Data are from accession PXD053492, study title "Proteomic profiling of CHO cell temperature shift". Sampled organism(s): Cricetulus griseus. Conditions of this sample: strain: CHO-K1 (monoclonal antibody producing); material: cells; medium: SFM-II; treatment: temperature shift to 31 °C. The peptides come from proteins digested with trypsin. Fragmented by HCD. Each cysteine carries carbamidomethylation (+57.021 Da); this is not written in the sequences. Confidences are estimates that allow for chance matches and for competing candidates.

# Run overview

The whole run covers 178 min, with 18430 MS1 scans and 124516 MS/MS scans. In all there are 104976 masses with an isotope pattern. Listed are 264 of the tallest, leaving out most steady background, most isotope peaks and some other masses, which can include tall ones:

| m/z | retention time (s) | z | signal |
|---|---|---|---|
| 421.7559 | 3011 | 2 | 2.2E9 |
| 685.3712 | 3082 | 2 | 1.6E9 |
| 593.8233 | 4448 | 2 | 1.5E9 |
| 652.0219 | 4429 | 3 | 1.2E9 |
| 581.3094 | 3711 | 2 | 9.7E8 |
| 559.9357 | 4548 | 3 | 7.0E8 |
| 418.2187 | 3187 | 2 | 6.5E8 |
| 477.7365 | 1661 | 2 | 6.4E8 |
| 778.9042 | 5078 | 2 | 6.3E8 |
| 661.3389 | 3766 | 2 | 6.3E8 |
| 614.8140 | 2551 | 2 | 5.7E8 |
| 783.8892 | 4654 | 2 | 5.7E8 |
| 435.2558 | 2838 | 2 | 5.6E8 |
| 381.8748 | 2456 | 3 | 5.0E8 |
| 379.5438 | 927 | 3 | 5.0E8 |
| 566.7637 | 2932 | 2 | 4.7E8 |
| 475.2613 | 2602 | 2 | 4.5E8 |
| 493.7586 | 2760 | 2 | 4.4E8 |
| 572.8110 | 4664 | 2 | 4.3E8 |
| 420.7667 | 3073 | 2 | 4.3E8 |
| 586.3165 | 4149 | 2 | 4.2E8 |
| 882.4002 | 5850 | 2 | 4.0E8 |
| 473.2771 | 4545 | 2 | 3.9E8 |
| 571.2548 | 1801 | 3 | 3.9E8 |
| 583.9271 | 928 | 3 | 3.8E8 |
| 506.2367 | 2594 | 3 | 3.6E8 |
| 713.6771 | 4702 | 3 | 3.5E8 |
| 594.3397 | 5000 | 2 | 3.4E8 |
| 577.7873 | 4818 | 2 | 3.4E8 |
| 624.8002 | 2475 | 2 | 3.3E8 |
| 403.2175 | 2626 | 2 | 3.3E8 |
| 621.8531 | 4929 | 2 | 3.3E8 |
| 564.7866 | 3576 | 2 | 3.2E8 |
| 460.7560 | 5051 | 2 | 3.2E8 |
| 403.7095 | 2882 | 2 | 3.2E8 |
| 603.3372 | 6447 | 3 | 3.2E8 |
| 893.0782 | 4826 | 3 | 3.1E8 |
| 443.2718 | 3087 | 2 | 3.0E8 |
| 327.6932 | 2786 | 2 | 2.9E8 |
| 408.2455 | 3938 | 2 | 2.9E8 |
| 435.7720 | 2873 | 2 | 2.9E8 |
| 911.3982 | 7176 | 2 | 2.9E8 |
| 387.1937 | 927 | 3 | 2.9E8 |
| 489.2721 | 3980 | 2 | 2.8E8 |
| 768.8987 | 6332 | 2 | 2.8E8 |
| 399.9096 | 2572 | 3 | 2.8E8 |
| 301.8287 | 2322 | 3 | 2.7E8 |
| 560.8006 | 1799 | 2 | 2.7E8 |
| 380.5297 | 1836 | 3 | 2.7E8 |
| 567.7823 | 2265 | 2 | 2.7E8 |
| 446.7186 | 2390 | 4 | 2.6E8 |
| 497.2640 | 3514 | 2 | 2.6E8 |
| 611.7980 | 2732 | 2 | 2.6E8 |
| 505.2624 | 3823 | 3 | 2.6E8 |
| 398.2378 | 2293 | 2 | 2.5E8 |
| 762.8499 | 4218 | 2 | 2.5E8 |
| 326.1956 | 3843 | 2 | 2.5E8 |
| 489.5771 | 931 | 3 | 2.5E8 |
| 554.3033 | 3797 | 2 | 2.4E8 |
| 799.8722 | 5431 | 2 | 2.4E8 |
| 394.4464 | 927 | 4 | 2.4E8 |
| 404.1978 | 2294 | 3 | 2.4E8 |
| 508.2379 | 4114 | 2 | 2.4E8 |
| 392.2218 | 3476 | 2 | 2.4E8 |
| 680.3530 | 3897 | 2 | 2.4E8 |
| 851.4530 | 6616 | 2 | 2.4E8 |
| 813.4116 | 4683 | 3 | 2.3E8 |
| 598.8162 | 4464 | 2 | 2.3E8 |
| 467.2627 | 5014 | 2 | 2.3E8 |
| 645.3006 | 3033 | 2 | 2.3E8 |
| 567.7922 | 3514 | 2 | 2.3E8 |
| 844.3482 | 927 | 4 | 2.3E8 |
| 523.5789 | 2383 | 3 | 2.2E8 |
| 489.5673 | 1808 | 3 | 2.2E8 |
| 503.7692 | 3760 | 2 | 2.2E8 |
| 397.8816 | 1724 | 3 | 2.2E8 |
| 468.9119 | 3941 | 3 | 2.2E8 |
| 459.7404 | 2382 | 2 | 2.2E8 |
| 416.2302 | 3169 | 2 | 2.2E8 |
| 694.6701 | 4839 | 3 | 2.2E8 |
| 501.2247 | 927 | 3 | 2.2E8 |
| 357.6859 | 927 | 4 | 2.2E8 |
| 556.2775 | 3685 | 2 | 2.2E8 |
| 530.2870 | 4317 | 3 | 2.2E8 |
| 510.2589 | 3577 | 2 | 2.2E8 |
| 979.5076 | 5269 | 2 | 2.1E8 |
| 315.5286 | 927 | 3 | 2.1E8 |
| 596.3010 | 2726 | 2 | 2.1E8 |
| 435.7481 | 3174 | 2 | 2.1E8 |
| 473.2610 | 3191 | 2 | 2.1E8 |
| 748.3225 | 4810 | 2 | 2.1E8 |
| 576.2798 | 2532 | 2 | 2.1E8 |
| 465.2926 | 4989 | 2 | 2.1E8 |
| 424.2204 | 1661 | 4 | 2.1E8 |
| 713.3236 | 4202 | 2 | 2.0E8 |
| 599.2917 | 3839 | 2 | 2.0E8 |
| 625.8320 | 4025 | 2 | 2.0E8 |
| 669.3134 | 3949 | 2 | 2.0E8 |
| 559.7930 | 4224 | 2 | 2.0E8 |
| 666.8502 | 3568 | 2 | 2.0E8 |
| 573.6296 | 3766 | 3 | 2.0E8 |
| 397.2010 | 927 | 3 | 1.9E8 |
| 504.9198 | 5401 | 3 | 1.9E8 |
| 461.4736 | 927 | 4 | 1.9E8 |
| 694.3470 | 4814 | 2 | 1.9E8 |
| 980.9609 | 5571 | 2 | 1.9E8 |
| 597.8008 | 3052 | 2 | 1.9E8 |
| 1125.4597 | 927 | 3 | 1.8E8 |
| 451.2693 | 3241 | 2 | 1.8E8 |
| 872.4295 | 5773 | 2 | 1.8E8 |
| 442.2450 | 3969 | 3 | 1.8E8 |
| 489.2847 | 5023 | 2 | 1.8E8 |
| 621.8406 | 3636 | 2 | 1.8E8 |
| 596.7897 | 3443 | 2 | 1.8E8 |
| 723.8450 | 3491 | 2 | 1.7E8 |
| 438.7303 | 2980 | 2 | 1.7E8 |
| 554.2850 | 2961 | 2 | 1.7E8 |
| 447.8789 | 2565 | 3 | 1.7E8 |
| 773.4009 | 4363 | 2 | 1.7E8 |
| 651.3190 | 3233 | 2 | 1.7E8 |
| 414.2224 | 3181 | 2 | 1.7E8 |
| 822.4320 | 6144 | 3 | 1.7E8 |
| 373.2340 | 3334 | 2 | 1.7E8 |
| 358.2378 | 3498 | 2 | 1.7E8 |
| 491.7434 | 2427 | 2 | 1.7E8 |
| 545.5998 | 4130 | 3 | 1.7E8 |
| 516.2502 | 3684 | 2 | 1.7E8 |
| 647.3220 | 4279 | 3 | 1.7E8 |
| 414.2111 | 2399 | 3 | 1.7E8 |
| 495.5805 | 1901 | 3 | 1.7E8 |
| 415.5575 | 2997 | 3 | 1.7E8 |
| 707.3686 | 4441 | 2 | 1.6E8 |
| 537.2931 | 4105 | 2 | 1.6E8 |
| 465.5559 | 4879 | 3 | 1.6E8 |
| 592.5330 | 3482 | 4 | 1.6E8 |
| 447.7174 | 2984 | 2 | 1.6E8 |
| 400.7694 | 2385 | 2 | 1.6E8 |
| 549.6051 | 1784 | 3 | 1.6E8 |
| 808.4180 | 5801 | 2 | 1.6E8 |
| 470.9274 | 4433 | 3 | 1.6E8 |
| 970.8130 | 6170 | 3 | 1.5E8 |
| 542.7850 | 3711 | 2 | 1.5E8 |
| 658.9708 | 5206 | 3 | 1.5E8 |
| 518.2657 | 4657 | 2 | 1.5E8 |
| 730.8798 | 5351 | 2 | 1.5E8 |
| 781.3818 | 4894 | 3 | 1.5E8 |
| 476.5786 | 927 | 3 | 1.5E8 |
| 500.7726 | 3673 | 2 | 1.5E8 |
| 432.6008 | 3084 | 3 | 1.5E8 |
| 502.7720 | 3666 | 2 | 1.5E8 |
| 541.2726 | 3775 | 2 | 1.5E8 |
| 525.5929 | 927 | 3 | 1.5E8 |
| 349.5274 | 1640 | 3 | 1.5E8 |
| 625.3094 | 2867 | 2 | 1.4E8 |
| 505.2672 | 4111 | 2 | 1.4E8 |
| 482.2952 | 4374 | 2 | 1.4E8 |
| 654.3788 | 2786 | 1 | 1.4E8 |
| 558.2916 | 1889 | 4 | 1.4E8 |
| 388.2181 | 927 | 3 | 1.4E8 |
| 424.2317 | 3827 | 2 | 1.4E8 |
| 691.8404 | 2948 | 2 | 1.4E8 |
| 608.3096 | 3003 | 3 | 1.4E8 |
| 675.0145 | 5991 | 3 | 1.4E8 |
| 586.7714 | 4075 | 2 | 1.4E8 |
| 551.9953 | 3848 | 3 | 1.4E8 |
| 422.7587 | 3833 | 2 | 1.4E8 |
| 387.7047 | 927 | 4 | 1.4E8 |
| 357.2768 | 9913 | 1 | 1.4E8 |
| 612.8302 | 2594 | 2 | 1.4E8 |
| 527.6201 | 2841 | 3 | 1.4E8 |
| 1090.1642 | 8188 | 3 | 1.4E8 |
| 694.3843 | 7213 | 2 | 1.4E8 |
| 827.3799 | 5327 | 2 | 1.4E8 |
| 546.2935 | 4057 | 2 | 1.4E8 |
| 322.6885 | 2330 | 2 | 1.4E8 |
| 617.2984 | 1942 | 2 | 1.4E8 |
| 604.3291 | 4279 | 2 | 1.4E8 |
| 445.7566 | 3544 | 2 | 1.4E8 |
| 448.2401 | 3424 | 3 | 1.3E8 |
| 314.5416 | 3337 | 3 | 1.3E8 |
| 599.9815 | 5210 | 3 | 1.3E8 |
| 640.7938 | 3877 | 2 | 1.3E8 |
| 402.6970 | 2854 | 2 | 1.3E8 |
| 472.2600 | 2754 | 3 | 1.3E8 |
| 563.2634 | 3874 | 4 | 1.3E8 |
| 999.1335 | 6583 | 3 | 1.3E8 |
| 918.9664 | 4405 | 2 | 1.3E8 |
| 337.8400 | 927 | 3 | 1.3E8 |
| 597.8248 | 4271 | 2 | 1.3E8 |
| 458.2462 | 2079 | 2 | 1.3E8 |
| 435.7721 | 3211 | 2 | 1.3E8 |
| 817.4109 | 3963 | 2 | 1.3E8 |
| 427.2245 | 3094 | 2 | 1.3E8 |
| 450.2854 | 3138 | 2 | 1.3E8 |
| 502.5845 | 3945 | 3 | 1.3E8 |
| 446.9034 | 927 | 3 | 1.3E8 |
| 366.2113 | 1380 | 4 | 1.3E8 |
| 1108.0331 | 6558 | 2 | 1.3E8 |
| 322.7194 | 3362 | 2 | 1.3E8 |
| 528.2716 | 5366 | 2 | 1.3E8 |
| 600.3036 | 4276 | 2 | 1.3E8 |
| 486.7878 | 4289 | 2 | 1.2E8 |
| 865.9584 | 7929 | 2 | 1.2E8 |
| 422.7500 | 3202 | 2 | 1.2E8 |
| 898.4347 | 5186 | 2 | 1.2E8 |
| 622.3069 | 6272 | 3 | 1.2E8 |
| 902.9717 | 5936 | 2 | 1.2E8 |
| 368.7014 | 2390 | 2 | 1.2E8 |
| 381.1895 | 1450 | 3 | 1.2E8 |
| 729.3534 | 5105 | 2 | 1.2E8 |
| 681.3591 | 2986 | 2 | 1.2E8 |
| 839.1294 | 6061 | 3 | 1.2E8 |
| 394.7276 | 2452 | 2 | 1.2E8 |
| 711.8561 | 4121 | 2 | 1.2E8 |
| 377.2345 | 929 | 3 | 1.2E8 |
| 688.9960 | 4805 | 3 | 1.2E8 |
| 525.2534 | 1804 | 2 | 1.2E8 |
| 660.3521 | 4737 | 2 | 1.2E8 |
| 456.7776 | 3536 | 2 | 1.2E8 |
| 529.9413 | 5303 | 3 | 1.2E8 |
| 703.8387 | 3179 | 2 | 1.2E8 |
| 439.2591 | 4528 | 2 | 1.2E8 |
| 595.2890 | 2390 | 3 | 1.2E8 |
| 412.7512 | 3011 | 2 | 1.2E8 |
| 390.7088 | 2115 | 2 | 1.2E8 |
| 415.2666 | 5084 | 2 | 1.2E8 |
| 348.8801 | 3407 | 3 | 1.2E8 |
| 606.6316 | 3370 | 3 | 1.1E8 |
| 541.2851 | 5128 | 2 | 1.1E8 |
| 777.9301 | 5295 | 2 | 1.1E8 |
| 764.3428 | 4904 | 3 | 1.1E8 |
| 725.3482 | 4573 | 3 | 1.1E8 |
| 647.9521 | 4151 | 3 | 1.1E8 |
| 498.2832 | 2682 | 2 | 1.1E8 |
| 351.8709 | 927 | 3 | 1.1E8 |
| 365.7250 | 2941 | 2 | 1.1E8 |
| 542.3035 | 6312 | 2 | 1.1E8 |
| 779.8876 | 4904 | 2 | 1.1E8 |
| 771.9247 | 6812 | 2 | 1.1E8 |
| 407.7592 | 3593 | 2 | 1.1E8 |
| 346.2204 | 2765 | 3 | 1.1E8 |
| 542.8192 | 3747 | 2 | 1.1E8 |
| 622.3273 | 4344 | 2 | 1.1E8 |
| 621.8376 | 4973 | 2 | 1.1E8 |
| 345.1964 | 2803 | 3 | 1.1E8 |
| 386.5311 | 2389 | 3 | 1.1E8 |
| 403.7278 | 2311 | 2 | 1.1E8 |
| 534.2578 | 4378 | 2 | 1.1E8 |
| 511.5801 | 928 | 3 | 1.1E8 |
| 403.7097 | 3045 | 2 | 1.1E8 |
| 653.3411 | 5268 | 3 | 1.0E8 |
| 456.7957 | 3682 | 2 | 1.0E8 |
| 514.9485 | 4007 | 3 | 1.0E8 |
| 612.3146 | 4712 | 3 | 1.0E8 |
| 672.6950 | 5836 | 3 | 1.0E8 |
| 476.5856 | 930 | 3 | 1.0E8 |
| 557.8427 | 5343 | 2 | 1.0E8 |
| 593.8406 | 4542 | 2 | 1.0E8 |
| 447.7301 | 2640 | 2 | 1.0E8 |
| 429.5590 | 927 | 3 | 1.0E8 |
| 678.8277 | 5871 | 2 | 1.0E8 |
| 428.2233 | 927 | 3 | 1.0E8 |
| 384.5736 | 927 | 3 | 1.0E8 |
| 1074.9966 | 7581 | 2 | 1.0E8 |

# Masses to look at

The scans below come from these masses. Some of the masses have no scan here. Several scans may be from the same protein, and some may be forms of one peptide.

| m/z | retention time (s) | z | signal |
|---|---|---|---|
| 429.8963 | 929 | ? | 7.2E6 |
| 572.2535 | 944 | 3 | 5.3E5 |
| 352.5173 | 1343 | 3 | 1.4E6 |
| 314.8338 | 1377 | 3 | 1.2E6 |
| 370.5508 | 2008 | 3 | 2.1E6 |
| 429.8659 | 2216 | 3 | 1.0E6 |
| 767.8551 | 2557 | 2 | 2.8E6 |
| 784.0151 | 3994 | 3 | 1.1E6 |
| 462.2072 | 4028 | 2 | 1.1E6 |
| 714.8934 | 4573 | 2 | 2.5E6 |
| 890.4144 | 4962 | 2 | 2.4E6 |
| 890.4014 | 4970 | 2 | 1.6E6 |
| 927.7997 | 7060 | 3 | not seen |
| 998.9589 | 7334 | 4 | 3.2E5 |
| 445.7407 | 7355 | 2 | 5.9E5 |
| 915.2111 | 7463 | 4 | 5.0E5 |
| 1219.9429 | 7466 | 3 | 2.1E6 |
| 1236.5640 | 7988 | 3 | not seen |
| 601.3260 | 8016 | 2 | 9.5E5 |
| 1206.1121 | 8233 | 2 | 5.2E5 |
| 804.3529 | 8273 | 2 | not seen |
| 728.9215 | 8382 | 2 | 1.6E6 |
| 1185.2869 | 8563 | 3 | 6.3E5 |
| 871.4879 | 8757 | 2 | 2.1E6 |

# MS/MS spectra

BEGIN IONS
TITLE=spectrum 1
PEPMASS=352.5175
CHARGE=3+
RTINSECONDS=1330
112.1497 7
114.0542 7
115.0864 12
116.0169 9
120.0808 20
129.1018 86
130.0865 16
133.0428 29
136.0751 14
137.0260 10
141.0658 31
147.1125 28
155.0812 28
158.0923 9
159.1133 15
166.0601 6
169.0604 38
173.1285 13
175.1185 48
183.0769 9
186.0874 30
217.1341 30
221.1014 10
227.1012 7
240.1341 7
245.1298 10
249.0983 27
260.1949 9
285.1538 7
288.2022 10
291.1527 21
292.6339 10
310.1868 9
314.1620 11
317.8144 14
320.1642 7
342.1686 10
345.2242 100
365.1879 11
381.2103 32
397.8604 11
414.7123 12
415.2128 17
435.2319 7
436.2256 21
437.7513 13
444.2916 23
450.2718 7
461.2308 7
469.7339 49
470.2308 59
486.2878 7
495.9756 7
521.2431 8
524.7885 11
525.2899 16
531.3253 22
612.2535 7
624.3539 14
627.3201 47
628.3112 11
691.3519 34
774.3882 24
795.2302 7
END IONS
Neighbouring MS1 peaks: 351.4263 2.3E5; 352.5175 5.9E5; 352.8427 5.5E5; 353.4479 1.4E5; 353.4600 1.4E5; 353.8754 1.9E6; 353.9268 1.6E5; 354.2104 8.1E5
Best hit: VQHCSVGLR
Certainty: very high
From: Choline-phosphate cytidylyltransferase A (PCYT1A, P49584)
Labelled peaks: 175.1185 y1, 288.2022 y2, 345.2242 y3, 444.2916 y4, 531.3253 y5, 691.3519 y6, 414.7123 y7^2, 365.1879 b3, 612.2535 b5, 158.0923 y1-17, 469.7339 y8-18^2, 470.2308 y8-17^2, 133.0428 Imm-C(cam)

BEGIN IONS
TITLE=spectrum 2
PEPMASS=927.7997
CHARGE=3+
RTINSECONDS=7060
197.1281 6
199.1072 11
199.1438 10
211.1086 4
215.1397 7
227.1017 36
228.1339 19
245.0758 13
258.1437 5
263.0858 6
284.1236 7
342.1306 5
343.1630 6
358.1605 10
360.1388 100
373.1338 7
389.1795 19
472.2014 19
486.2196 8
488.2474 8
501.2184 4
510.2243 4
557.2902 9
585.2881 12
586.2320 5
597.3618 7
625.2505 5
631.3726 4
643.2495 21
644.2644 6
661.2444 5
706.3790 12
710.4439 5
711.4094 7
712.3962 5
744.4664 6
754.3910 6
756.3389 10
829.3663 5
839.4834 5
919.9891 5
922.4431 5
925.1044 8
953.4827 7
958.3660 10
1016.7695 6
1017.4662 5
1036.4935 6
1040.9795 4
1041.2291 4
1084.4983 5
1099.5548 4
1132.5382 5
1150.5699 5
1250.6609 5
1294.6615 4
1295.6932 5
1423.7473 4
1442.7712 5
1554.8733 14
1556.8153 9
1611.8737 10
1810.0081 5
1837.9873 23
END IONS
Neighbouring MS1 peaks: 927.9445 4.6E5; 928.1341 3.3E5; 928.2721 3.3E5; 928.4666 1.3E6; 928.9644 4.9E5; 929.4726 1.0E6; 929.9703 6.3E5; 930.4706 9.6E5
Best hit: VQDEIPALSVSRPQTGLSFLGPEPED
Certainty: high
From: 26S proteasome regulatory subunit 6B (Psmc4, A0A9J7GMB7)
Labelled peaks: 263.0858 y2, 360.1388 y3, 586.2320 y5, 643.2495 y6, 756.3389 y7, 228.1339 b2, 343.1630 b3, 472.2014 b4, 585.2881 b5, 953.4827 b9, 1295.6932 b12, 245.0758 y2-18, 342.1306 y3-18, 625.2505 y6-18, 211.1086 b2-17, 557.2902 a5, 258.1437 int(GLS), 284.1236 int(GPE), 358.1605 int(DEI), 373.1338 int(QDE), 486.2196 int(QDEI)

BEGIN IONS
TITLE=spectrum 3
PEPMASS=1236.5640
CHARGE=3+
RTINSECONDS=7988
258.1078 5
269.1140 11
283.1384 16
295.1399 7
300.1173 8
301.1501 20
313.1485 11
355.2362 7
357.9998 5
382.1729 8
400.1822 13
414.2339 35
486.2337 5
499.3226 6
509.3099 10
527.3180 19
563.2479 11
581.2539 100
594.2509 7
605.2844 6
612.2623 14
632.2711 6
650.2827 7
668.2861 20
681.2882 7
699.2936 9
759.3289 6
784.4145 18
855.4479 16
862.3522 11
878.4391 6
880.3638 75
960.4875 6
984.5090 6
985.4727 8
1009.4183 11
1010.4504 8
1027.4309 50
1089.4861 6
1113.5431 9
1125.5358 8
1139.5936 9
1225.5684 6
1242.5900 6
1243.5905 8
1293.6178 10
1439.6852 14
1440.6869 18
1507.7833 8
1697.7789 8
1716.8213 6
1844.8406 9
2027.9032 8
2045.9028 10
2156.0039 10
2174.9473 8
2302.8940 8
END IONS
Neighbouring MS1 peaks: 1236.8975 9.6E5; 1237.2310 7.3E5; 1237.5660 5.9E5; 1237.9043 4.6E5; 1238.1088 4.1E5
Best hit: ATQLLQEAEEEFWQNQHPQPYIFPDSPGGTSY
Certainty: high
From: NADH dehydrogenase [ubiquinone] 1 beta subcomplex subunit 9 (LOC113830680, A0A9J7JYH3)
Labelled peaks: 269.1140 y2, 581.2539 y6, 668.2861 y7, 880.3638 y9, 1027.4309 y10, 301.1501 b3, 414.2339 b4, 527.3180 b5, 784.4145 b7, 855.4479 b8, 984.5090 b9, 1113.5431 b10, 1242.5900 b11, 563.2479 y6-18, 650.2827 y7-18, 862.3522 y9-18, 1009.4183 y10-18, 283.1384 b3-18, 509.3099 b5-18, 1225.5684 b11-17, 499.3226 a5, 258.1078 int(QE), 300.1173 int(PDS), 313.1485 int(PGGT), 355.2362 int(QLL), 400.1822 int(PGGTS), 486.2337 int(PQPY), 1243.5905 b11+i

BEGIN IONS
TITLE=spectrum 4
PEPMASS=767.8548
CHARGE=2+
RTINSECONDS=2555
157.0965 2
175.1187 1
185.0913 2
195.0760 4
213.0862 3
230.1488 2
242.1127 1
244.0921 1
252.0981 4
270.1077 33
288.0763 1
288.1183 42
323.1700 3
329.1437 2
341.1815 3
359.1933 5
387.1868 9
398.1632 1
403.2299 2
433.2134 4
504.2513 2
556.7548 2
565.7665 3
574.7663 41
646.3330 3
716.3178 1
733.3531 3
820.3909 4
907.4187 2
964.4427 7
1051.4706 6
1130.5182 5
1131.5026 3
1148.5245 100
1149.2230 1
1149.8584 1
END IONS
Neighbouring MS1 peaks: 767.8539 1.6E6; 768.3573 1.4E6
Best hit: [+42.0106]-STGVPSGSSSAAAGSNR
Certainty: very high
From: Vesicle-associated membrane protein 3 (Vamp3, A0A8C2MYE8)
Labelled peaks: 175.1187 y1, 433.2134 y4, 504.2513 y5, 733.3531 y8, 820.3909 y9, 907.4187 y10, 964.4427 y11, 1051.4706 y12, 1148.5245 y13, 574.7663 y13^2, 288.1183 b3, 387.1868 b4, 1130.5182 y13-18, 1131.5026 y13-17, 565.7665 y13-18^2, 213.0862 b2-18, 270.1077 b3-18, 359.1933 a4, 157.0965 int(GV), 185.0913 int(PS), 242.1127 int(PSG), 329.1437 int(PSGS), 341.1815 int(GVPS)

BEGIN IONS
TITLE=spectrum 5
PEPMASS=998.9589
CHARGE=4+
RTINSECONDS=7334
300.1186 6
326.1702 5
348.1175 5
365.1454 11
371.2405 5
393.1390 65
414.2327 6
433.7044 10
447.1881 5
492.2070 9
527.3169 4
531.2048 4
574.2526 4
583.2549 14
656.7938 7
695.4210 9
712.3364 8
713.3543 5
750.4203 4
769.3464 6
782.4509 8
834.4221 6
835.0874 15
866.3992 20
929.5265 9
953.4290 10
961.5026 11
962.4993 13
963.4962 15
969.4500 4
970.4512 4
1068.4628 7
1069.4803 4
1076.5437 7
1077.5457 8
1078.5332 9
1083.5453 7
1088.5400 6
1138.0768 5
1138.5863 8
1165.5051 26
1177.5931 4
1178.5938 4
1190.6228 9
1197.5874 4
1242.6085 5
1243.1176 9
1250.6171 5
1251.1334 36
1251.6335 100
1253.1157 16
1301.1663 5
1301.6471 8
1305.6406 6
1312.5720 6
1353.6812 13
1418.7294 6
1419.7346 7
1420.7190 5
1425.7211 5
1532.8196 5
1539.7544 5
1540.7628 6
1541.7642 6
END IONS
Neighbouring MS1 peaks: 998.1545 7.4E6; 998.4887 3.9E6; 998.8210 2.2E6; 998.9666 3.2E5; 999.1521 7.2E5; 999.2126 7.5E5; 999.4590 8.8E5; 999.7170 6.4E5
Against scan 3, this peptide measures about 285.14 Da heavier. Recurring here: that scan's b4, b5 and b11. Shifted by that mass: that scan's y6 to 866.3992 (y8 here), y7 to 953.4290 (y9 here), y9 to 1165.5051 (y11 here), y10 to 1312.5720 (y12 here).
Best hit: ATQLLQEAEEEFWQNQHPQPYIFPDSPGGTSYER
Certainty: high
From: NADH dehydrogenase [ubiquinone] 1 beta subcomplex subunit 9 (LOC113830680, A0A9J7JYH3)
Labelled peaks: 712.3364 y6, 769.3464 y7, 866.3992 y8, 433.7044 y8^2, 953.4290 y9, 1068.4628 y10, 1165.5051 y11, 583.2549 y11^2, 1312.5720 y12, 656.7938 y12^2, 414.2327 b4, 527.3169 b5, 1242.6085 b11, 574.2526 y11-18^2
Looks chimeric with: ATENDIYNFFSPLNPVR (2+), giving 371.2405 y3, 531.2048 b5, 695.4210 y6, 782.4509 y7, 1190.6228 y10

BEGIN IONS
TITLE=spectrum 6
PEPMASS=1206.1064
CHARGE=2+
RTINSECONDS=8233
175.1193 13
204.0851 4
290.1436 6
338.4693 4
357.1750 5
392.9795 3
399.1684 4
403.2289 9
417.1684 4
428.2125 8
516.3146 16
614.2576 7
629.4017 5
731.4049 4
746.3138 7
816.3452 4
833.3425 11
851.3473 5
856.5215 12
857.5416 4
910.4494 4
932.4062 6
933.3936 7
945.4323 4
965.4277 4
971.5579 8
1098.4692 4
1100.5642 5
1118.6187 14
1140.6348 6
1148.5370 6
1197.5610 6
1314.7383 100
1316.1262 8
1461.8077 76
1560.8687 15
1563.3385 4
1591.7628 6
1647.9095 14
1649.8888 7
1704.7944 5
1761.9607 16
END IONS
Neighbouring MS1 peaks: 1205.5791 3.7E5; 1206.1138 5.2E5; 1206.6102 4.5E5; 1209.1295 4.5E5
Best hit: EFTGSQNSVFPVFDNLLLLDR
Certainty: very high
From: Vacuolar protein sorting-associated protein 33A (Vps33a, A0A8C2MQU4)
Labelled peaks: 175.1193 y1, 290.1436 y2, 403.2289 y3, 516.3146 y4, 629.4017 y5, 856.5215 y7, 971.5579 y8, 1118.6187 y9, 1314.7383 y11, 1461.8077 y12, 731.4049 y12^2, 1560.8687 y13, 1647.9095 y14, 1761.9607 y15, 851.3473 b8, 746.3138 b7-18, 833.3425 b8-18, 932.4062 b9-18, 933.3936 b9-17

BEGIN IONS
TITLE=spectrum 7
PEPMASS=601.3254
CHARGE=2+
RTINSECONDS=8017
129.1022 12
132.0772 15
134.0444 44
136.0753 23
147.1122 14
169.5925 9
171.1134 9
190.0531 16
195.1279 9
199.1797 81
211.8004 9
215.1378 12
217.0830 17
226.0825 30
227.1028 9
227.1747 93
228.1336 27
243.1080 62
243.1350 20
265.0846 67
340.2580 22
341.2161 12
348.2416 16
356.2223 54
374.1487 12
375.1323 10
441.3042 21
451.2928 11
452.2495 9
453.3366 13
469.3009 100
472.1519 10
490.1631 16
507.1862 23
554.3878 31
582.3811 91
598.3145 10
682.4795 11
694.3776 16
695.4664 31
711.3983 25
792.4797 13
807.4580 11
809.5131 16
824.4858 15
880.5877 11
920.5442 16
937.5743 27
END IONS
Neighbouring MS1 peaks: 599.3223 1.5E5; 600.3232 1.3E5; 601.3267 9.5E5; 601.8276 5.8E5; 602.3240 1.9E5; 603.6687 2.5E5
Best hit: ILLELLNQMD
Certainty: very high
From: 26S proteasome regulatory subunit 6B (Psmc4, A0A9J7GMB7)
Labelled peaks: 134.0444 y1, 265.0846 y2, 507.1862 y4, 227.1747 b2, 340.2580 b3, 469.3009 b4, 582.3811 b5, 695.4664 b6, 809.5131 b7, 937.5743 b8, 375.1323 y3-18, 490.1631 y4-17, 451.2928 b4-18, 792.4797 b7-17, 920.5442 b8-17, 199.1797 a2, 441.3042 a4, 554.3878 a5, 215.1378 int(LE-28), 228.1336 int(LN), 243.1080 int(NQ), 243.1350 int(LE), 341.2161 int(LLN), 374.1487 int(NQM)

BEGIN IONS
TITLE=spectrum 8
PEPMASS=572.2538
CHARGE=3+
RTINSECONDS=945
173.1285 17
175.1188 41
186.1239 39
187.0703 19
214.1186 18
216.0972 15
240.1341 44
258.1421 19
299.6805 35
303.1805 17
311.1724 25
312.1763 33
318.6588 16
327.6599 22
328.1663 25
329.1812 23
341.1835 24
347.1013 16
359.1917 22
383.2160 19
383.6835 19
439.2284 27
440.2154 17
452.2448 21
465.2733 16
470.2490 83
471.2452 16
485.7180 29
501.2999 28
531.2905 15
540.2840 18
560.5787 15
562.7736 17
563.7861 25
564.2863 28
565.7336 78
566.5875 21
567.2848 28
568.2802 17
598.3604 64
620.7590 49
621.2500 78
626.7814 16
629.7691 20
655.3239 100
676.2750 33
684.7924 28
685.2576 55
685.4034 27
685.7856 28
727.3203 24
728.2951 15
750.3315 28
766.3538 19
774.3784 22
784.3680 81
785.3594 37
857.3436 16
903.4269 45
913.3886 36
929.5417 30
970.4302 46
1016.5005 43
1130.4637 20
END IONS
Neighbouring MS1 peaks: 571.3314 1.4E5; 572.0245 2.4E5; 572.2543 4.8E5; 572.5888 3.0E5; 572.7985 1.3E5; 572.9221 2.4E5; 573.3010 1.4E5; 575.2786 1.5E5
Best hit: QSLQQCGEEGQSAHR
Certainty: very high
From: Rho family-interacting cell polarization regulator 1 (H671_3g11270, A0A061IAD0)
Labelled peaks: 175.1188 y1, 312.1763 y2, 383.2160 y3, 470.2490 y4, 655.3239 y6, 328.1663 y6^2, 784.3680 y7, 970.4302 y9, 485.7180 y9^2, 1130.4637 y10, 565.7336 y10^2, 629.7691 y11^2, 750.3315 y13^2, 216.0972 b2, 329.1812 b3, 766.3538 y7-18, 383.6835 y7-18^2, 620.7590 y11-18^2, 621.2500 y11-17^2, 684.7924 y12-18^2, 311.1724 b3-18, 439.2284 b4-18, 440.2154 b4-17, 567.2848 b5-18, 727.3203 b6-18, 728.2951 b6-17, 913.3886 b8-18, 566.5875 prec-17^3, 187.0703 int(GE), 347.1013 int(CGE)

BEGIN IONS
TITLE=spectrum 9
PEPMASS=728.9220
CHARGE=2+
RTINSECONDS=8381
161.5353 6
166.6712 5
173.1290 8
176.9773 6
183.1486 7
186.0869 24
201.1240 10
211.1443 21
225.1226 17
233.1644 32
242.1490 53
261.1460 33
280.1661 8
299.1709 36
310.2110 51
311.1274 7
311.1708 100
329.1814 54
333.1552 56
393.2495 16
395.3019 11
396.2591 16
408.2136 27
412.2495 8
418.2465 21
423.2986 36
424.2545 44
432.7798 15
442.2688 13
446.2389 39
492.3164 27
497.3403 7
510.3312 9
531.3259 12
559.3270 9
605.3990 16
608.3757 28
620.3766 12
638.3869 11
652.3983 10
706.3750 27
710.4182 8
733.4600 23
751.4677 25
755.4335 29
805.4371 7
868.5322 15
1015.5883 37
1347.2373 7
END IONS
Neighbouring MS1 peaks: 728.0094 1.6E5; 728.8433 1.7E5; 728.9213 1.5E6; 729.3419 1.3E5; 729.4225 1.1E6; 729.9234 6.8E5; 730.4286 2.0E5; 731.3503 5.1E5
Best hit: IQSIPLVIGQFLE
Certainty: very high
From: 26S proteasome regulatory subunit 6B (Psmc4, A0A9J7GMB7)
Labelled peaks: 261.1460 y2, 408.2136 y3, 706.3750 y6, 805.4371 y7, 1015.5883 y9, 242.1490 b2, 329.1814 b3, 442.2688 b4, 652.3983 b6, 751.4677 b7, 225.1226 b2-17, 311.1708 b3-18, 424.2545 b4-18, 733.4600 b7-18, 173.1290 int(SI-28), 183.1486 int(IP-28), 186.0869 int(GQ), 201.1240 int(SI), 211.1443 int(IP), 299.1709 int(IGQ), 310.2110 int(PLV), 333.1552 int(GQF), 423.2986 int(IPLV), 446.2389 int(IGQF), 608.3757 int(PLVIGQ)

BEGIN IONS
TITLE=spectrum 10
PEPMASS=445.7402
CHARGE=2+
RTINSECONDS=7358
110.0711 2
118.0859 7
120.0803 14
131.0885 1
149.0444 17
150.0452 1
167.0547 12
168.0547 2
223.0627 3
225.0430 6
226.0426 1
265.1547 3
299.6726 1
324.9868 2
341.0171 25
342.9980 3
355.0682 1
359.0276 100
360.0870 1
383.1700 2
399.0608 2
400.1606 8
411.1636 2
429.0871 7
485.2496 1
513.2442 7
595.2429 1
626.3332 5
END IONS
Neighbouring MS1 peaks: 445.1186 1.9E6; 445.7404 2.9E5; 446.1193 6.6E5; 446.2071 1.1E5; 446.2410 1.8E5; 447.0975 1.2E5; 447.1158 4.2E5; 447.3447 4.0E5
Best hit: DFHILFV
Certainty: high
From: Vacuolar protein sorting-associated protein 33A (Vps33a, A0A8C2MQU4)
Labelled peaks: 118.0859 y1, 265.1547 y2, 400.1606 b3, 513.2442 b4, 626.3332 b5, 485.2496 a4, 110.0711 Imm-H, 120.0803 Imm-F

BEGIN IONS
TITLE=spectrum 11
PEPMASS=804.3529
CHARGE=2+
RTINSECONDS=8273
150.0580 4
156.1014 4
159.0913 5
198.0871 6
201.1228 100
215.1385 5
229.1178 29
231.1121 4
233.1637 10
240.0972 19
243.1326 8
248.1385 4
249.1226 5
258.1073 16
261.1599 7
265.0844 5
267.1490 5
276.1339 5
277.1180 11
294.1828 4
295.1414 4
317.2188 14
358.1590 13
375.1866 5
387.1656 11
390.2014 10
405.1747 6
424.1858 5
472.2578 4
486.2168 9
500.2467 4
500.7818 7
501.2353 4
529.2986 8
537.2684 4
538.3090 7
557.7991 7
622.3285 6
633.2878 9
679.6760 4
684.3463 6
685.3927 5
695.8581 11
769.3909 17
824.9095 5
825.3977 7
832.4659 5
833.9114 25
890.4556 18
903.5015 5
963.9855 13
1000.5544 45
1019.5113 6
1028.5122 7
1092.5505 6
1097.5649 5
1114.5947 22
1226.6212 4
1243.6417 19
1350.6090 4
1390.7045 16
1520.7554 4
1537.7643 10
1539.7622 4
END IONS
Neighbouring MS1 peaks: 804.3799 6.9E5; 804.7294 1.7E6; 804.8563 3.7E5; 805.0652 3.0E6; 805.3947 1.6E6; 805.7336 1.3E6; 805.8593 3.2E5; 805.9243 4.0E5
Best hit: unidentified
Several fragments fit a peptide of similar m/z: DIEQFIEFFENPAFRPDGLK (3+), giving 229.1178 b2, 317.2188 y3, 358.1590 b3, 486.2168 b4, 529.2986 y5, 633.2878 b5, 832.4659 y7, 903.5015 y8, 1000.5544 y9, 1114.5947 y10, 1243.6417 y11, 1390.7045 y12

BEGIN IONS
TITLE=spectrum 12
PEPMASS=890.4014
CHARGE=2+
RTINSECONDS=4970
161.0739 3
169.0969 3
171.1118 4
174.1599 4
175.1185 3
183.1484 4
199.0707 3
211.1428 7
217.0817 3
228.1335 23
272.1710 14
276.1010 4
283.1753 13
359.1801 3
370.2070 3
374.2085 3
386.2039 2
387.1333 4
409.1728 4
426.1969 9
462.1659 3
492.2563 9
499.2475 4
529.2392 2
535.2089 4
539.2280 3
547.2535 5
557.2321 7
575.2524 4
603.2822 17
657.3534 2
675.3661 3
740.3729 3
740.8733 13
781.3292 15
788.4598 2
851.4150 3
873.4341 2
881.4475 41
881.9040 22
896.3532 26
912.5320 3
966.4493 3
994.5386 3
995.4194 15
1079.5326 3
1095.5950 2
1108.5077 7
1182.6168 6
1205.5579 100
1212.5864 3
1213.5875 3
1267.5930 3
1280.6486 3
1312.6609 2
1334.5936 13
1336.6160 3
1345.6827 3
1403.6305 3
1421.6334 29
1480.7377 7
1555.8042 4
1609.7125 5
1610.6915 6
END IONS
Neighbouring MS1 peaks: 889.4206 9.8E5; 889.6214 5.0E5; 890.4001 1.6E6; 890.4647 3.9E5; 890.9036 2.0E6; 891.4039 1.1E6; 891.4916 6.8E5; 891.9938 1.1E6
Best hit: GIGMSEPLVDCEGYPR
Certainty: very high
From: 26S proteasome non-ATPase regulatory subunit 9 (Psmd9, G3H256)
Labelled peaks: 175.1185 y1, 272.1710 y2, 492.2563 y4, 781.3292 y6, 896.3532 y7, 995.4194 y8, 1108.5077 y9, 1205.5579 y10, 603.2822 y10^2, 1334.5936 y11, 1421.6334 y12, 171.1118 b2, 228.1335 b3, 575.2524 b6, 1403.6305 y12-18, 557.2321 b6-18, 547.2535 a6, 183.1484 int(PL-28), 199.0707 int(SE-18), 211.1428 int(PL), 217.0817 int(SE), 276.1010 int(GMS)

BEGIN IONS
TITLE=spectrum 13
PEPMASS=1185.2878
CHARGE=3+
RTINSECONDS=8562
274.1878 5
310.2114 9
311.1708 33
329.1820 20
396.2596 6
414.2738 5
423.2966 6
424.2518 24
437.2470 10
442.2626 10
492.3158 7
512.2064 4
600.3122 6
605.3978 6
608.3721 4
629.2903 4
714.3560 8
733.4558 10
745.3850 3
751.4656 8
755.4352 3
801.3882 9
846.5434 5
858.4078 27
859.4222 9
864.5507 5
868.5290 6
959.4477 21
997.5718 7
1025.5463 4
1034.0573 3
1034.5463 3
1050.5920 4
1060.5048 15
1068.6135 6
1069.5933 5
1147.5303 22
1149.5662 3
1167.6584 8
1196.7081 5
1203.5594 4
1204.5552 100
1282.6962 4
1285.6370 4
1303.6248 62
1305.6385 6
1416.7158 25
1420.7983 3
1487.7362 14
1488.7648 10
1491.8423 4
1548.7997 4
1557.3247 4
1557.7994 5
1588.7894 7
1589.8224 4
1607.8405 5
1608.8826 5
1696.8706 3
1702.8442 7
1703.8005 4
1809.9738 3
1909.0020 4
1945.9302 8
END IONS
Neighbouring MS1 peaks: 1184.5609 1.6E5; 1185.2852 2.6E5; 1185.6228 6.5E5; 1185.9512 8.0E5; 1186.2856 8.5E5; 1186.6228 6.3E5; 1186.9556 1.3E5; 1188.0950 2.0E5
Relative to scan 9, this peptide measures about 2097.01 Da heavier. The peaks in common include scan 9's b3, b4 and b7.
Best hit: IQSIPLVIGQFLEAVDQNTAIVGSTTGSNYYVR
Certainty: very high
From: 26S proteasome regulatory subunit 6B (Psmc4, A0A9J7GMB7)
Labelled peaks: 274.1878 y2, 437.2470 y3, 600.3122 y4, 714.3560 y5, 801.3882 y6, 858.4078 y7, 959.4477 y8, 1060.5048 y9, 1147.5303 y10, 1204.5552 y11, 1303.6248 y12, 1416.7158 y13, 1487.7362 y14, 1588.7894 y15, 1702.8442 y16, 1945.9302 y18, 329.1820 b3, 442.2626 b4, 751.4656 b7, 864.5507 b8, 1196.7081 b11, 1285.6370 y12-18, 311.1708 b3-18, 424.2518 b4-18, 733.4558 b7-18, 846.5434 b8-18, 1420.7983 b13-18, 1491.8423 b14-18, 310.2114 int(PLV), 423.2966 int(IPLV), 608.3721 int(PLVIGQ)

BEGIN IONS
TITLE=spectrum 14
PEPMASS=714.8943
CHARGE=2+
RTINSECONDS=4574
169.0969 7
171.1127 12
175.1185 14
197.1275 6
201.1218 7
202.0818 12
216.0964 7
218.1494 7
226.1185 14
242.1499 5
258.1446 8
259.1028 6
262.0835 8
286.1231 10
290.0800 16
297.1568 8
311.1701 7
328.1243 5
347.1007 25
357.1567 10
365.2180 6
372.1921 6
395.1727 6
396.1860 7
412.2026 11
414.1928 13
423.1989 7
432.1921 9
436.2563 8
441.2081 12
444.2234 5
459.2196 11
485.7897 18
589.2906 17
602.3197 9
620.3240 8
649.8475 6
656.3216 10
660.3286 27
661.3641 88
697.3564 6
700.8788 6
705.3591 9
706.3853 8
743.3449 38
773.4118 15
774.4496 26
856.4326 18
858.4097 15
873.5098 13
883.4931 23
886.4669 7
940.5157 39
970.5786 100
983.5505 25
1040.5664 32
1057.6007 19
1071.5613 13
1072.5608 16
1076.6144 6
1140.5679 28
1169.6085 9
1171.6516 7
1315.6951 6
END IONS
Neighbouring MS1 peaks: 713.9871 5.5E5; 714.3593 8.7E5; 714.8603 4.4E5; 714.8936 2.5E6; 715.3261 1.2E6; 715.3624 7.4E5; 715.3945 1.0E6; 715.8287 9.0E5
Best hit: LGSNSPVLPQAFAK
Certainty: very high
From: 26S proteasome non-ATPase regulatory subunit 9 (Psmd9, G3H256)
Labelled peaks: 218.1494 y2, 365.2180 y3, 436.2563 y4, 661.3641 y6, 774.4496 y7, 873.5098 y8, 970.5786 y9, 485.7897 y9^2, 1057.6007 y10, 1171.6516 y11, 1315.6951 y13, 171.1127 b2, 258.1446 b3, 372.1921 b4, 459.2196 b5, 201.1218 y2-17, 1040.5664 y10-17, 649.8475 y13-17^2, 441.2081 b5-18, 706.3853 prec-17^2, 197.1275 int(PV), 202.0818 int(SN), 226.1185 int(PQ), 259.1028 int(GSN), 297.1568 int(PQA), 444.2234 int(PQAF)
Looks chimeric with: MGPAMGPALGAGIER (2+), giving 175.1185 y1, 286.1231 b3, 357.1567 b4, 883.4931 y9, 940.5157 y10, 1071.5613 y11

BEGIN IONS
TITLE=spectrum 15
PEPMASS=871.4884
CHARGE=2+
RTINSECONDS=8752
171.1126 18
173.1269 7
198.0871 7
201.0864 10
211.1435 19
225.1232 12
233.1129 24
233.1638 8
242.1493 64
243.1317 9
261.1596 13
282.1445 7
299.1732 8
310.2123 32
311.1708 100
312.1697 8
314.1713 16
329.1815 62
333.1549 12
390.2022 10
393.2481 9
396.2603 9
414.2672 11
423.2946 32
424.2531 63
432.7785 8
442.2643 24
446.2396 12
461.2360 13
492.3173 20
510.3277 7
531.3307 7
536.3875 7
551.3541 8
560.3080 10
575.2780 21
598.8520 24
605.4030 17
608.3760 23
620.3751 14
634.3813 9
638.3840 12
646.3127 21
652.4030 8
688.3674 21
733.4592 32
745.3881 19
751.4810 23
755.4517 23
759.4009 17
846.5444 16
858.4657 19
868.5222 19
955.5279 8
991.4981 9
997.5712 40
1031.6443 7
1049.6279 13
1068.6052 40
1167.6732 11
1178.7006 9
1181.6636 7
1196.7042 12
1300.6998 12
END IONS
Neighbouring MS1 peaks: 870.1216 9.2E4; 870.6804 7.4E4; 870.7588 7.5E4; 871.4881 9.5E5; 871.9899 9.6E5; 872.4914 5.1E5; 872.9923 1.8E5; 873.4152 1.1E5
Relative to scan 9, the neutral mass is about 285.13 Da heavier. The peaks in common include that scan's b2, b3, b4, b6 and b7. Shifted by that mass: that scan's y6 to 991.4981 (y9 here), y9 to 1300.6998 (y12 here).
Best hit: IQSIPLVIGQFLEAVD
Certainty: very high
From: 26S proteasome regulatory subunit 6B (Psmc4, A0A9J7GMB7)
Labelled peaks: 233.1129 y2, 991.4981 y9, 1300.6998 y12, 242.1493 b2, 329.1815 b3, 442.2643 b4, 652.4030 b6, 751.4810 b7, 1049.6279 b10, 1196.7042 b11, 225.1232 b2-17, 311.1708 b3-18, 424.2531 b4-18, 634.3813 b6-18, 733.4592 b7-18, 846.5444 b8-18, 1178.7006 b11-18, 414.2672 a4, 171.1126 int(IG), 201.0864 int(EA), 211.1435 int(IP), 233.1638 int(FL-28), 243.1317 int(LE), 261.1596 int(FL), 299.1732 int(IGQ), 310.2123 int(PLV), 314.1713 int(LEA), 333.1549 int(GQF), 390.2022 int(FLE), 423.2946 int(IPLV), 446.2396 int(IGQF), 461.2360 int(FLEA), 608.3760 int(PLVIGQ)

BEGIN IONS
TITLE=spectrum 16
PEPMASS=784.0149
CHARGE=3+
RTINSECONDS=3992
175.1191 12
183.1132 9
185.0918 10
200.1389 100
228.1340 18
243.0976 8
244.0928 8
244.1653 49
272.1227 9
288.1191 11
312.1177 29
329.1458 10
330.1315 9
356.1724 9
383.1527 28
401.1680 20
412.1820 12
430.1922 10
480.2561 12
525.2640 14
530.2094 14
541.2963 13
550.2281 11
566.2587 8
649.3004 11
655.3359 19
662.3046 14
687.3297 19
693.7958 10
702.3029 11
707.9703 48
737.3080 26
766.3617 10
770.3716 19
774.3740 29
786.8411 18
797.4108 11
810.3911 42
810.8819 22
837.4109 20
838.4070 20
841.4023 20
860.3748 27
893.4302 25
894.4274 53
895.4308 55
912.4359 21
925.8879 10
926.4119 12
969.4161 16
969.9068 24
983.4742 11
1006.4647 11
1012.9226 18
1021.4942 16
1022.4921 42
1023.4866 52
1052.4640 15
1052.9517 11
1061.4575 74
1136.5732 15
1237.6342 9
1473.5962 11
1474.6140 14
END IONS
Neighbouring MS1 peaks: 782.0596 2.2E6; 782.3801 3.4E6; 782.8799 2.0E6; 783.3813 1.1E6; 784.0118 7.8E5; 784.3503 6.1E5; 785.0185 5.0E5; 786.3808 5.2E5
Best hit: [+42.0106]-AESAESGGPPGAQDAAAADGGPAEPK
Certainty: very high
From: Ubiquilin 1 (Ubqln1, A0A8C2LS57)
Labelled peaks: 244.1653 y2, 541.2963 y5, 655.3359 y7, 770.3716 y8, 841.4023 y9, 912.4359 y10, 983.4742 y11, 649.3004 y14^2, 810.3911 y18^2, 243.0976 b2, 330.1315 b3, 401.1680 b4, 530.2094 b5, 894.4274 y10-18, 895.4308 y10-17, 312.1177 b3-18, 383.1527 b4-18, 244.0928 int(ADG), 288.1191 int(ESA), 329.1458 int(DAAA), 566.2587 int(PPGAQD)

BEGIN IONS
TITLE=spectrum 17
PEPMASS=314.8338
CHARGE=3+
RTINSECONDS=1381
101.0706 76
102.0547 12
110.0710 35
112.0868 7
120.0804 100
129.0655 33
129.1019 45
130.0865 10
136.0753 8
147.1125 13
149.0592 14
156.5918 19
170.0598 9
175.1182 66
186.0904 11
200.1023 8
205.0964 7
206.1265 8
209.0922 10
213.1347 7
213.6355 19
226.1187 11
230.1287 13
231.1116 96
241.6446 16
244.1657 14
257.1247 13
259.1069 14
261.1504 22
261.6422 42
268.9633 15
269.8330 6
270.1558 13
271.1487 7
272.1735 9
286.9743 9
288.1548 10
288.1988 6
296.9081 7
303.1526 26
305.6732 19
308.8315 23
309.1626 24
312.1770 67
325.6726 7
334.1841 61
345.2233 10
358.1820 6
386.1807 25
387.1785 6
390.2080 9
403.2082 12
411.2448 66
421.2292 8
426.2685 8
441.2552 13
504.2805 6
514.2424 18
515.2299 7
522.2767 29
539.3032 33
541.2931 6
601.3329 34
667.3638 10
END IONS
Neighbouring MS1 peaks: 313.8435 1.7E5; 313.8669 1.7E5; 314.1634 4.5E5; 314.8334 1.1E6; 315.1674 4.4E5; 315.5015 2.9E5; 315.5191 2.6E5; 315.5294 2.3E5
Best hit: QFGAQVHR
Certainty: very high
From: N-acylneuraminate cytidylyltransferase (A0A8C2MX34)
Labelled peaks: 175.1182 y1, 312.1770 y2, 156.5918 y2^2, 411.2448 y3, 206.1265 y3^2, 539.3032 y4, 270.1558 y4^2, 305.6732 y5^2, 667.3638 y6, 334.1841 y6^2, 522.2767 y4-17, 261.6422 y4-17^2, 325.6726 y6-17^2, 259.1069 b2-17, 386.1807 b4-18, 514.2424 b5-18, 101.0706 a1, 308.8315 prec-18^3, 129.0655 int(GA), 200.1023 int(AQ), 205.0964 int(FG), 257.1247 int(GAQ), 110.0710 Imm-H, 112.0868 Imm-R-17, 120.0804 Imm-F, 309.1626 prec-18^3+i

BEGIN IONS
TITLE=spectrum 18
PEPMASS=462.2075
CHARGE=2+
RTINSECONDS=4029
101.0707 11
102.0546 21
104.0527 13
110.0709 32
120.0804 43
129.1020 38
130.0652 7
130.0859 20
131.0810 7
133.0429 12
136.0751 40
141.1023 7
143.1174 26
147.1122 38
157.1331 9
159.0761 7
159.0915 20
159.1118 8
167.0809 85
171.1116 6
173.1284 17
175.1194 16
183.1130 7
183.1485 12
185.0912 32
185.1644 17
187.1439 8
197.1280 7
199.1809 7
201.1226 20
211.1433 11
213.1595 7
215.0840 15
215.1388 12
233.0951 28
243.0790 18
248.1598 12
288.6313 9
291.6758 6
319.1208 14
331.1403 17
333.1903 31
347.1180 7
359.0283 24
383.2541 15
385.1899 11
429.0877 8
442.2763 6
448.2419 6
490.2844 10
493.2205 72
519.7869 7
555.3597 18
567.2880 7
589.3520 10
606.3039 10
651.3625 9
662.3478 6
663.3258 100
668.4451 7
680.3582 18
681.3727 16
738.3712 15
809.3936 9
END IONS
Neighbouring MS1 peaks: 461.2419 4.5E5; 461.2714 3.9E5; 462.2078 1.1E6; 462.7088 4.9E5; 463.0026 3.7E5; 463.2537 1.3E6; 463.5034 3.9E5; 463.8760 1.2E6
Best hit: EMGLCWK
Certainty: very high
From: N-acylneuraminate cytidylyltransferase (A0A8C2MX34)
Labelled peaks: 147.1122 y1, 333.1903 y2, 493.2205 y3, 606.3039 y4, 663.3258 y5, 129.1020 y1-18, 130.0859 y1-17, 243.0790 b2-18, 102.0546 a1, 233.0951 a2, 331.1403 int(GLC), 104.0527 Imm-M, 133.0429 Imm-C(cam), 159.0915 Imm-W

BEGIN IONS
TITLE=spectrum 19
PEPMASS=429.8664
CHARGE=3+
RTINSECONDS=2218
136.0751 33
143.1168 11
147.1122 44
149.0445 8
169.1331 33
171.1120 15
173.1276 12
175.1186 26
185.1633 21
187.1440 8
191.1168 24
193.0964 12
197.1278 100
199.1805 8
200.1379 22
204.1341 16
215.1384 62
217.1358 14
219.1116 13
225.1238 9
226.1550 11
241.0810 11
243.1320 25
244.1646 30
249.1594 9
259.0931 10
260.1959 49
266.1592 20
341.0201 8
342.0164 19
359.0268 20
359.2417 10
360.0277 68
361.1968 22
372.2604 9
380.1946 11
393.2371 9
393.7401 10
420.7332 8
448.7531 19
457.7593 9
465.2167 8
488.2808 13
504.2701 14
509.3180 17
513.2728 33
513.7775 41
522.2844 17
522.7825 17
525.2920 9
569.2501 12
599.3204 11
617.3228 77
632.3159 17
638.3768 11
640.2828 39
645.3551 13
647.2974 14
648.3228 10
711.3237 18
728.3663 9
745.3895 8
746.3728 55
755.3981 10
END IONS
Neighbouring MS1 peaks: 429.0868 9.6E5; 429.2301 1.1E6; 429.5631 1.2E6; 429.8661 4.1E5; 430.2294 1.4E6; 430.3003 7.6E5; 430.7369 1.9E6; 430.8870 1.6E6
Best hit: LMNSGTAHDWR
Certainty: high
From: Transcription initiation factor TFIID subunit 2 (LOC113830752, A0A9J7JYI6)
Labelled peaks: 175.1186 y1, 361.1968 y2, 465.2167 y8^2, 217.1358 a2

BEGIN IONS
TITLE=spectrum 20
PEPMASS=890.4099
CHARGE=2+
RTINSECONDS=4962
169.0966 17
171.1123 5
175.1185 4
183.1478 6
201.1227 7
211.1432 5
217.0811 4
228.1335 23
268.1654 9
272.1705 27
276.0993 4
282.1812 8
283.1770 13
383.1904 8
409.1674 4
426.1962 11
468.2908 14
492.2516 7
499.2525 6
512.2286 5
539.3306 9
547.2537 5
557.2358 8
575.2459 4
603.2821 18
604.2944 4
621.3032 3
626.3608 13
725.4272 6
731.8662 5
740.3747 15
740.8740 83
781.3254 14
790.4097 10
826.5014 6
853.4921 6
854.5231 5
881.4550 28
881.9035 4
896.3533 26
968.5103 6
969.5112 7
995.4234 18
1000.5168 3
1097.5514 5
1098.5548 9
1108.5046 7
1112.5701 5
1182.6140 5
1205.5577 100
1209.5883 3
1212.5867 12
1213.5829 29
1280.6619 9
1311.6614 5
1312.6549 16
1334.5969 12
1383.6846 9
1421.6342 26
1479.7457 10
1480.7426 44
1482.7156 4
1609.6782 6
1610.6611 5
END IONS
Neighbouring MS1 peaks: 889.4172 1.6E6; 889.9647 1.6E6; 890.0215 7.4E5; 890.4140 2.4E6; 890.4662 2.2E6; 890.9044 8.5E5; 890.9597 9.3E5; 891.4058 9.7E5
The same precursor as scan 12 and at about the same time. Shared peaks include that scan's y6, y7, y8, y9, y10, y10^2, y11 and y12.
Best hit: GIGMSEPLVDCEGYPR
Certainty: high
From: 26S proteasome non-ATPase regulatory subunit 9 (Psmd9, G3H256)
Labelled peaks: 175.1185 y1, 272.1705 y2, 492.2516 y4, 621.3032 y5, 781.3254 y6, 896.3533 y7, 995.4234 y8, 1108.5046 y9, 1205.5577 y10, 603.2821 y10^2, 1334.5969 y11, 1421.6342 y12, 1609.6782 y14, 171.1123 b2, 228.1335 b3, 575.2459 b6, 557.2358 b6-18, 547.2537 a6, 276.0993 int(GMS)
Looks chimeric with: LSVPAVDEDQVSAPVPR (2+), giving 201.1227 b2, 468.2908 y4, 539.3306 y5, 626.3608 y6, 725.4272 y7, 968.5103 y9, 1097.5514 y10, 1212.5867 y11, 1479.7457 y14

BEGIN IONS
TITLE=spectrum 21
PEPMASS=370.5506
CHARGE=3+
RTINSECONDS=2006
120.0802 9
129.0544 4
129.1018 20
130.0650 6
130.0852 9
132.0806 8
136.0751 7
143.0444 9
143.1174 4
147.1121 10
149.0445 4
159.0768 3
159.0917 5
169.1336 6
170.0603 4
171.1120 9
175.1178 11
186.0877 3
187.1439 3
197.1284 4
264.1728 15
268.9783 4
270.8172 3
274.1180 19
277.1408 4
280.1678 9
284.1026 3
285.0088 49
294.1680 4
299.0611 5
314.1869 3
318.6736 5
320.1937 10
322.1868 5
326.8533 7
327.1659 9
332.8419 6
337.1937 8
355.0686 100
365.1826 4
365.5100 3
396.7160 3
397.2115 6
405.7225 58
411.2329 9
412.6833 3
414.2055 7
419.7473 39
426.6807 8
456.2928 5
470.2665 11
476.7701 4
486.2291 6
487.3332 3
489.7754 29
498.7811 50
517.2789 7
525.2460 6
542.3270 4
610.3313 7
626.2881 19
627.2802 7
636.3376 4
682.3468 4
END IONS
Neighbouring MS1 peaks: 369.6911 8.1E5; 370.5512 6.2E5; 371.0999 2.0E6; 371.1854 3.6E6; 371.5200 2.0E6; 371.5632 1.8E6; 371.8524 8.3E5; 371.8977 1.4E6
Best hit: LGTPVDRPVR
Certainty: high
From: a variant or close relative of Choline-phosphate cytidylyltransferase A (PCYT1A, P49584)
Labelled peaks: 175.1178 y1, 264.1728 y4^2, 419.7473 y7^2, 280.1678 y7^3, 470.2665 y8^2, 498.7811 y9^2, 171.1120 b2, 411.2329 y7-17^2, 489.7754 y9-18^2, 143.1174 a2

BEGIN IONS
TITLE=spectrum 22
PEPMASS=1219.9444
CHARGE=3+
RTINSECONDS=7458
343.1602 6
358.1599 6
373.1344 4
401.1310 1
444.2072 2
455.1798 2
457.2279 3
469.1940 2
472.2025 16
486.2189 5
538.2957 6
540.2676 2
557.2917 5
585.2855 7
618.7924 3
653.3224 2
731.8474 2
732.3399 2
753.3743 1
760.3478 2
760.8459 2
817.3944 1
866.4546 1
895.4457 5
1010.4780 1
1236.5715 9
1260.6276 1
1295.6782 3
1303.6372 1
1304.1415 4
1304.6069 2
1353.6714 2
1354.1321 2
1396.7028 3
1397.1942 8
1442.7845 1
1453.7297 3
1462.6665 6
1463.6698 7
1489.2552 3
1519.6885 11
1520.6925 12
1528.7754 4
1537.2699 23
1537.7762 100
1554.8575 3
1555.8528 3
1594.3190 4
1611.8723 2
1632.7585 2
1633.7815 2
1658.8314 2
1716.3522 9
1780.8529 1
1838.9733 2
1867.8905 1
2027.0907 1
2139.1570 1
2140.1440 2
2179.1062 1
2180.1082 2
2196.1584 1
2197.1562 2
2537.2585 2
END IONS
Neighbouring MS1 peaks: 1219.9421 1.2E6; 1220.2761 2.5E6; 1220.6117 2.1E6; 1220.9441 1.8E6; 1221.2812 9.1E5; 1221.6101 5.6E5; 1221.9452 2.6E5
Against scan 2, this peptide measures about 876.43 Da heavier. Shared peaks include that scan's b3, b4, b5 and b12. Moved by the same mass: scan 2's y3 to 1236.5715 (y10 here), y5 to 1462.6665 (y12 here), y6 to 1519.6885 (y13 here), y7 to 1632.7585 (y14 here).
Best hit: VQDEIPALSVSRPQTGLSFLGPEPEDLEDLYSR
Certainty: high
From: 26S proteasome regulatory subunit 6B (Psmc4, A0A9J7GMB7)
Labelled peaks: 538.2957 y4, 653.3224 y5, 895.4457 y7, 1010.4780 y8, 1236.5715 y10, 618.7924 y10^2, 1462.6665 y12, 1519.6885 y13, 760.3478 y13^2, 1632.7585 y14, 1303.6372 y23^2, 1396.7028 y25^2, 1537.2699 y28^2, 343.1602 b3, 472.2025 b4, 585.2855 b5, 753.3743 b7, 866.4546 b8, 1295.6782 b12, 2139.1570 b20, 2196.1584 b21, 1528.7754 y28-17^2, 455.1798 b4-17, 444.2072 a4, 557.2917 a5, 358.1599 int(DEI), 373.1344 int(QDE), 486.2189 int(QDEI), 760.8459 y13^2+i, 1304.1415 y23^2+i, 1397.1942 y25^2+i, 1463.6698 y12+i, 1520.6925 y13+i, 2140.1440 b20+i, 2197.1562 b21+i

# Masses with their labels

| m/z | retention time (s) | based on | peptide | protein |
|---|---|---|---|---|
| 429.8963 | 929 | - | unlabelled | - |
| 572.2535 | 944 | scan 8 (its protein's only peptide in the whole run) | QSLQQCGEEGQSAHR | Rho family-interacting cell polarization regulator 1 (A0A061IAD0) (rests on one peptide) |
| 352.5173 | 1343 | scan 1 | VQHCSVGLR | PCYT1A |
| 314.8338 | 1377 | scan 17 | QFGAQVHR | N-acylneuraminate cytidylyltransferase (A0A8C2MX34) |
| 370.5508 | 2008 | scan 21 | LGTPVDRPVR | a variant or close relative of PCYT1A |
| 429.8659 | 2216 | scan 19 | LMNSGTAHDWR | Transcription initiation factor TFIID subunit 2 (A0A9J7JYI6) |
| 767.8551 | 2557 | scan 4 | [+42.0106]-STGVPSGSSSAAAGSNR | Vamp3 |
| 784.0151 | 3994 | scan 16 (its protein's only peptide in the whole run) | [+42.0106]-AESAESGGPPGAQDAAAADGGPAEPK | Ubqln1 (rests on one peptide) |
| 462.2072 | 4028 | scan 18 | EMGLCWK | N-acylneuraminate cytidylyltransferase (A0A8C2MX34) |
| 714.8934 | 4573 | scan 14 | LGSNSPVLPQAFAK | Psmd9 |
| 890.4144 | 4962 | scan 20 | GIGMSEPLVDCEGYPR | Psmd9 |
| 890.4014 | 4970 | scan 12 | GIGMSEPLVDCEGYPR | Psmd9 |
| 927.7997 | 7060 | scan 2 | VQDEIPALSVSRPQTGLSFLGPEPED | Psmc4 |
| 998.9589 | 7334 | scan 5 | ATQLLQEAEEEFWQNQHPQPYIFPDSPGGTSYER | NADH dehydrogenase [ubiquinone] 1 beta subcomplex subunit 9 (A0A9J7JYH3) |
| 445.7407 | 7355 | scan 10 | DFHILFV | Vps33a |
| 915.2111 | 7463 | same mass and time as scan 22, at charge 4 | VQDEIPALSVSRPQTGLSFLGPEPEDLEDLYSR | Psmc4 |
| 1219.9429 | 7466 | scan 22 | VQDEIPALSVSRPQTGLSFLGPEPEDLEDLYSR | Psmc4 |
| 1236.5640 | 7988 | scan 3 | ATQLLQEAEEEFWQNQHPQPYIFPDSPGGTSY | NADH dehydrogenase [ubiquinone] 1 beta subcomplex subunit 9 (A0A9J7JYH3) |
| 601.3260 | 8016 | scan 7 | ILLELLNQMD | Psmc4 |
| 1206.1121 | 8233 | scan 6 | EFTGSQNSVFPVFDNLLLLDR | Vps33a |
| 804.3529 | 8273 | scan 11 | unlabelled | - |
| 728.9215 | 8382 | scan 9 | IQSIPLVIGQFLE | Psmc4 |
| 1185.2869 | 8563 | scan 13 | IQSIPLVIGQFLEAVDQNTAIVGSTTGSNYYVR | Psmc4 |
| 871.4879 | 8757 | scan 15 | IQSIPLVIGQFLEAVD | Psmc4 |

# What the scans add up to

- Scans 1 and 21: 2 peptides of Choline-phosphate cytidylyltransferase A (PCYT1A, P49584) or of its close relatives.
- Scans 2, 7, 9, 13, 15 and 22: 6 peptides of 26S proteasome regulatory subunit 6B (Psmc4, A0A9J7GMB7). These scans cover residues 35-67, 106-138 and 312-321 of its 442 residues.
- Scans 3 and 5: 2 peptides of NADH dehydrogenase [ubiquinone] 1 beta subcomplex subunit 9 (LOC113830680, A0A9J7JYH3). These scans cover residues 60-93 of its 179 residues.
- Scans 6 and 10: 2 peptides of Vacuolar protein sorting-associated protein 33A (Vps33a, A0A8C2MQU4). These scans cover residues 108-114 and 212-232 of its 597 residues.
- Scans 12, 14 and 20: 2 peptides of 26S proteasome non-ATPase regulatory subunit 9 (Psmd9, G3H256). These scans cover residues 49-64 and 124-137 of its 222 residues.
- Scans 17 and 18: 2 peptides of N-acylneuraminate cytidylyltransferase (A0A8C2MX34). These scans cover residues 101-108 and 358-364 of its 437 residues.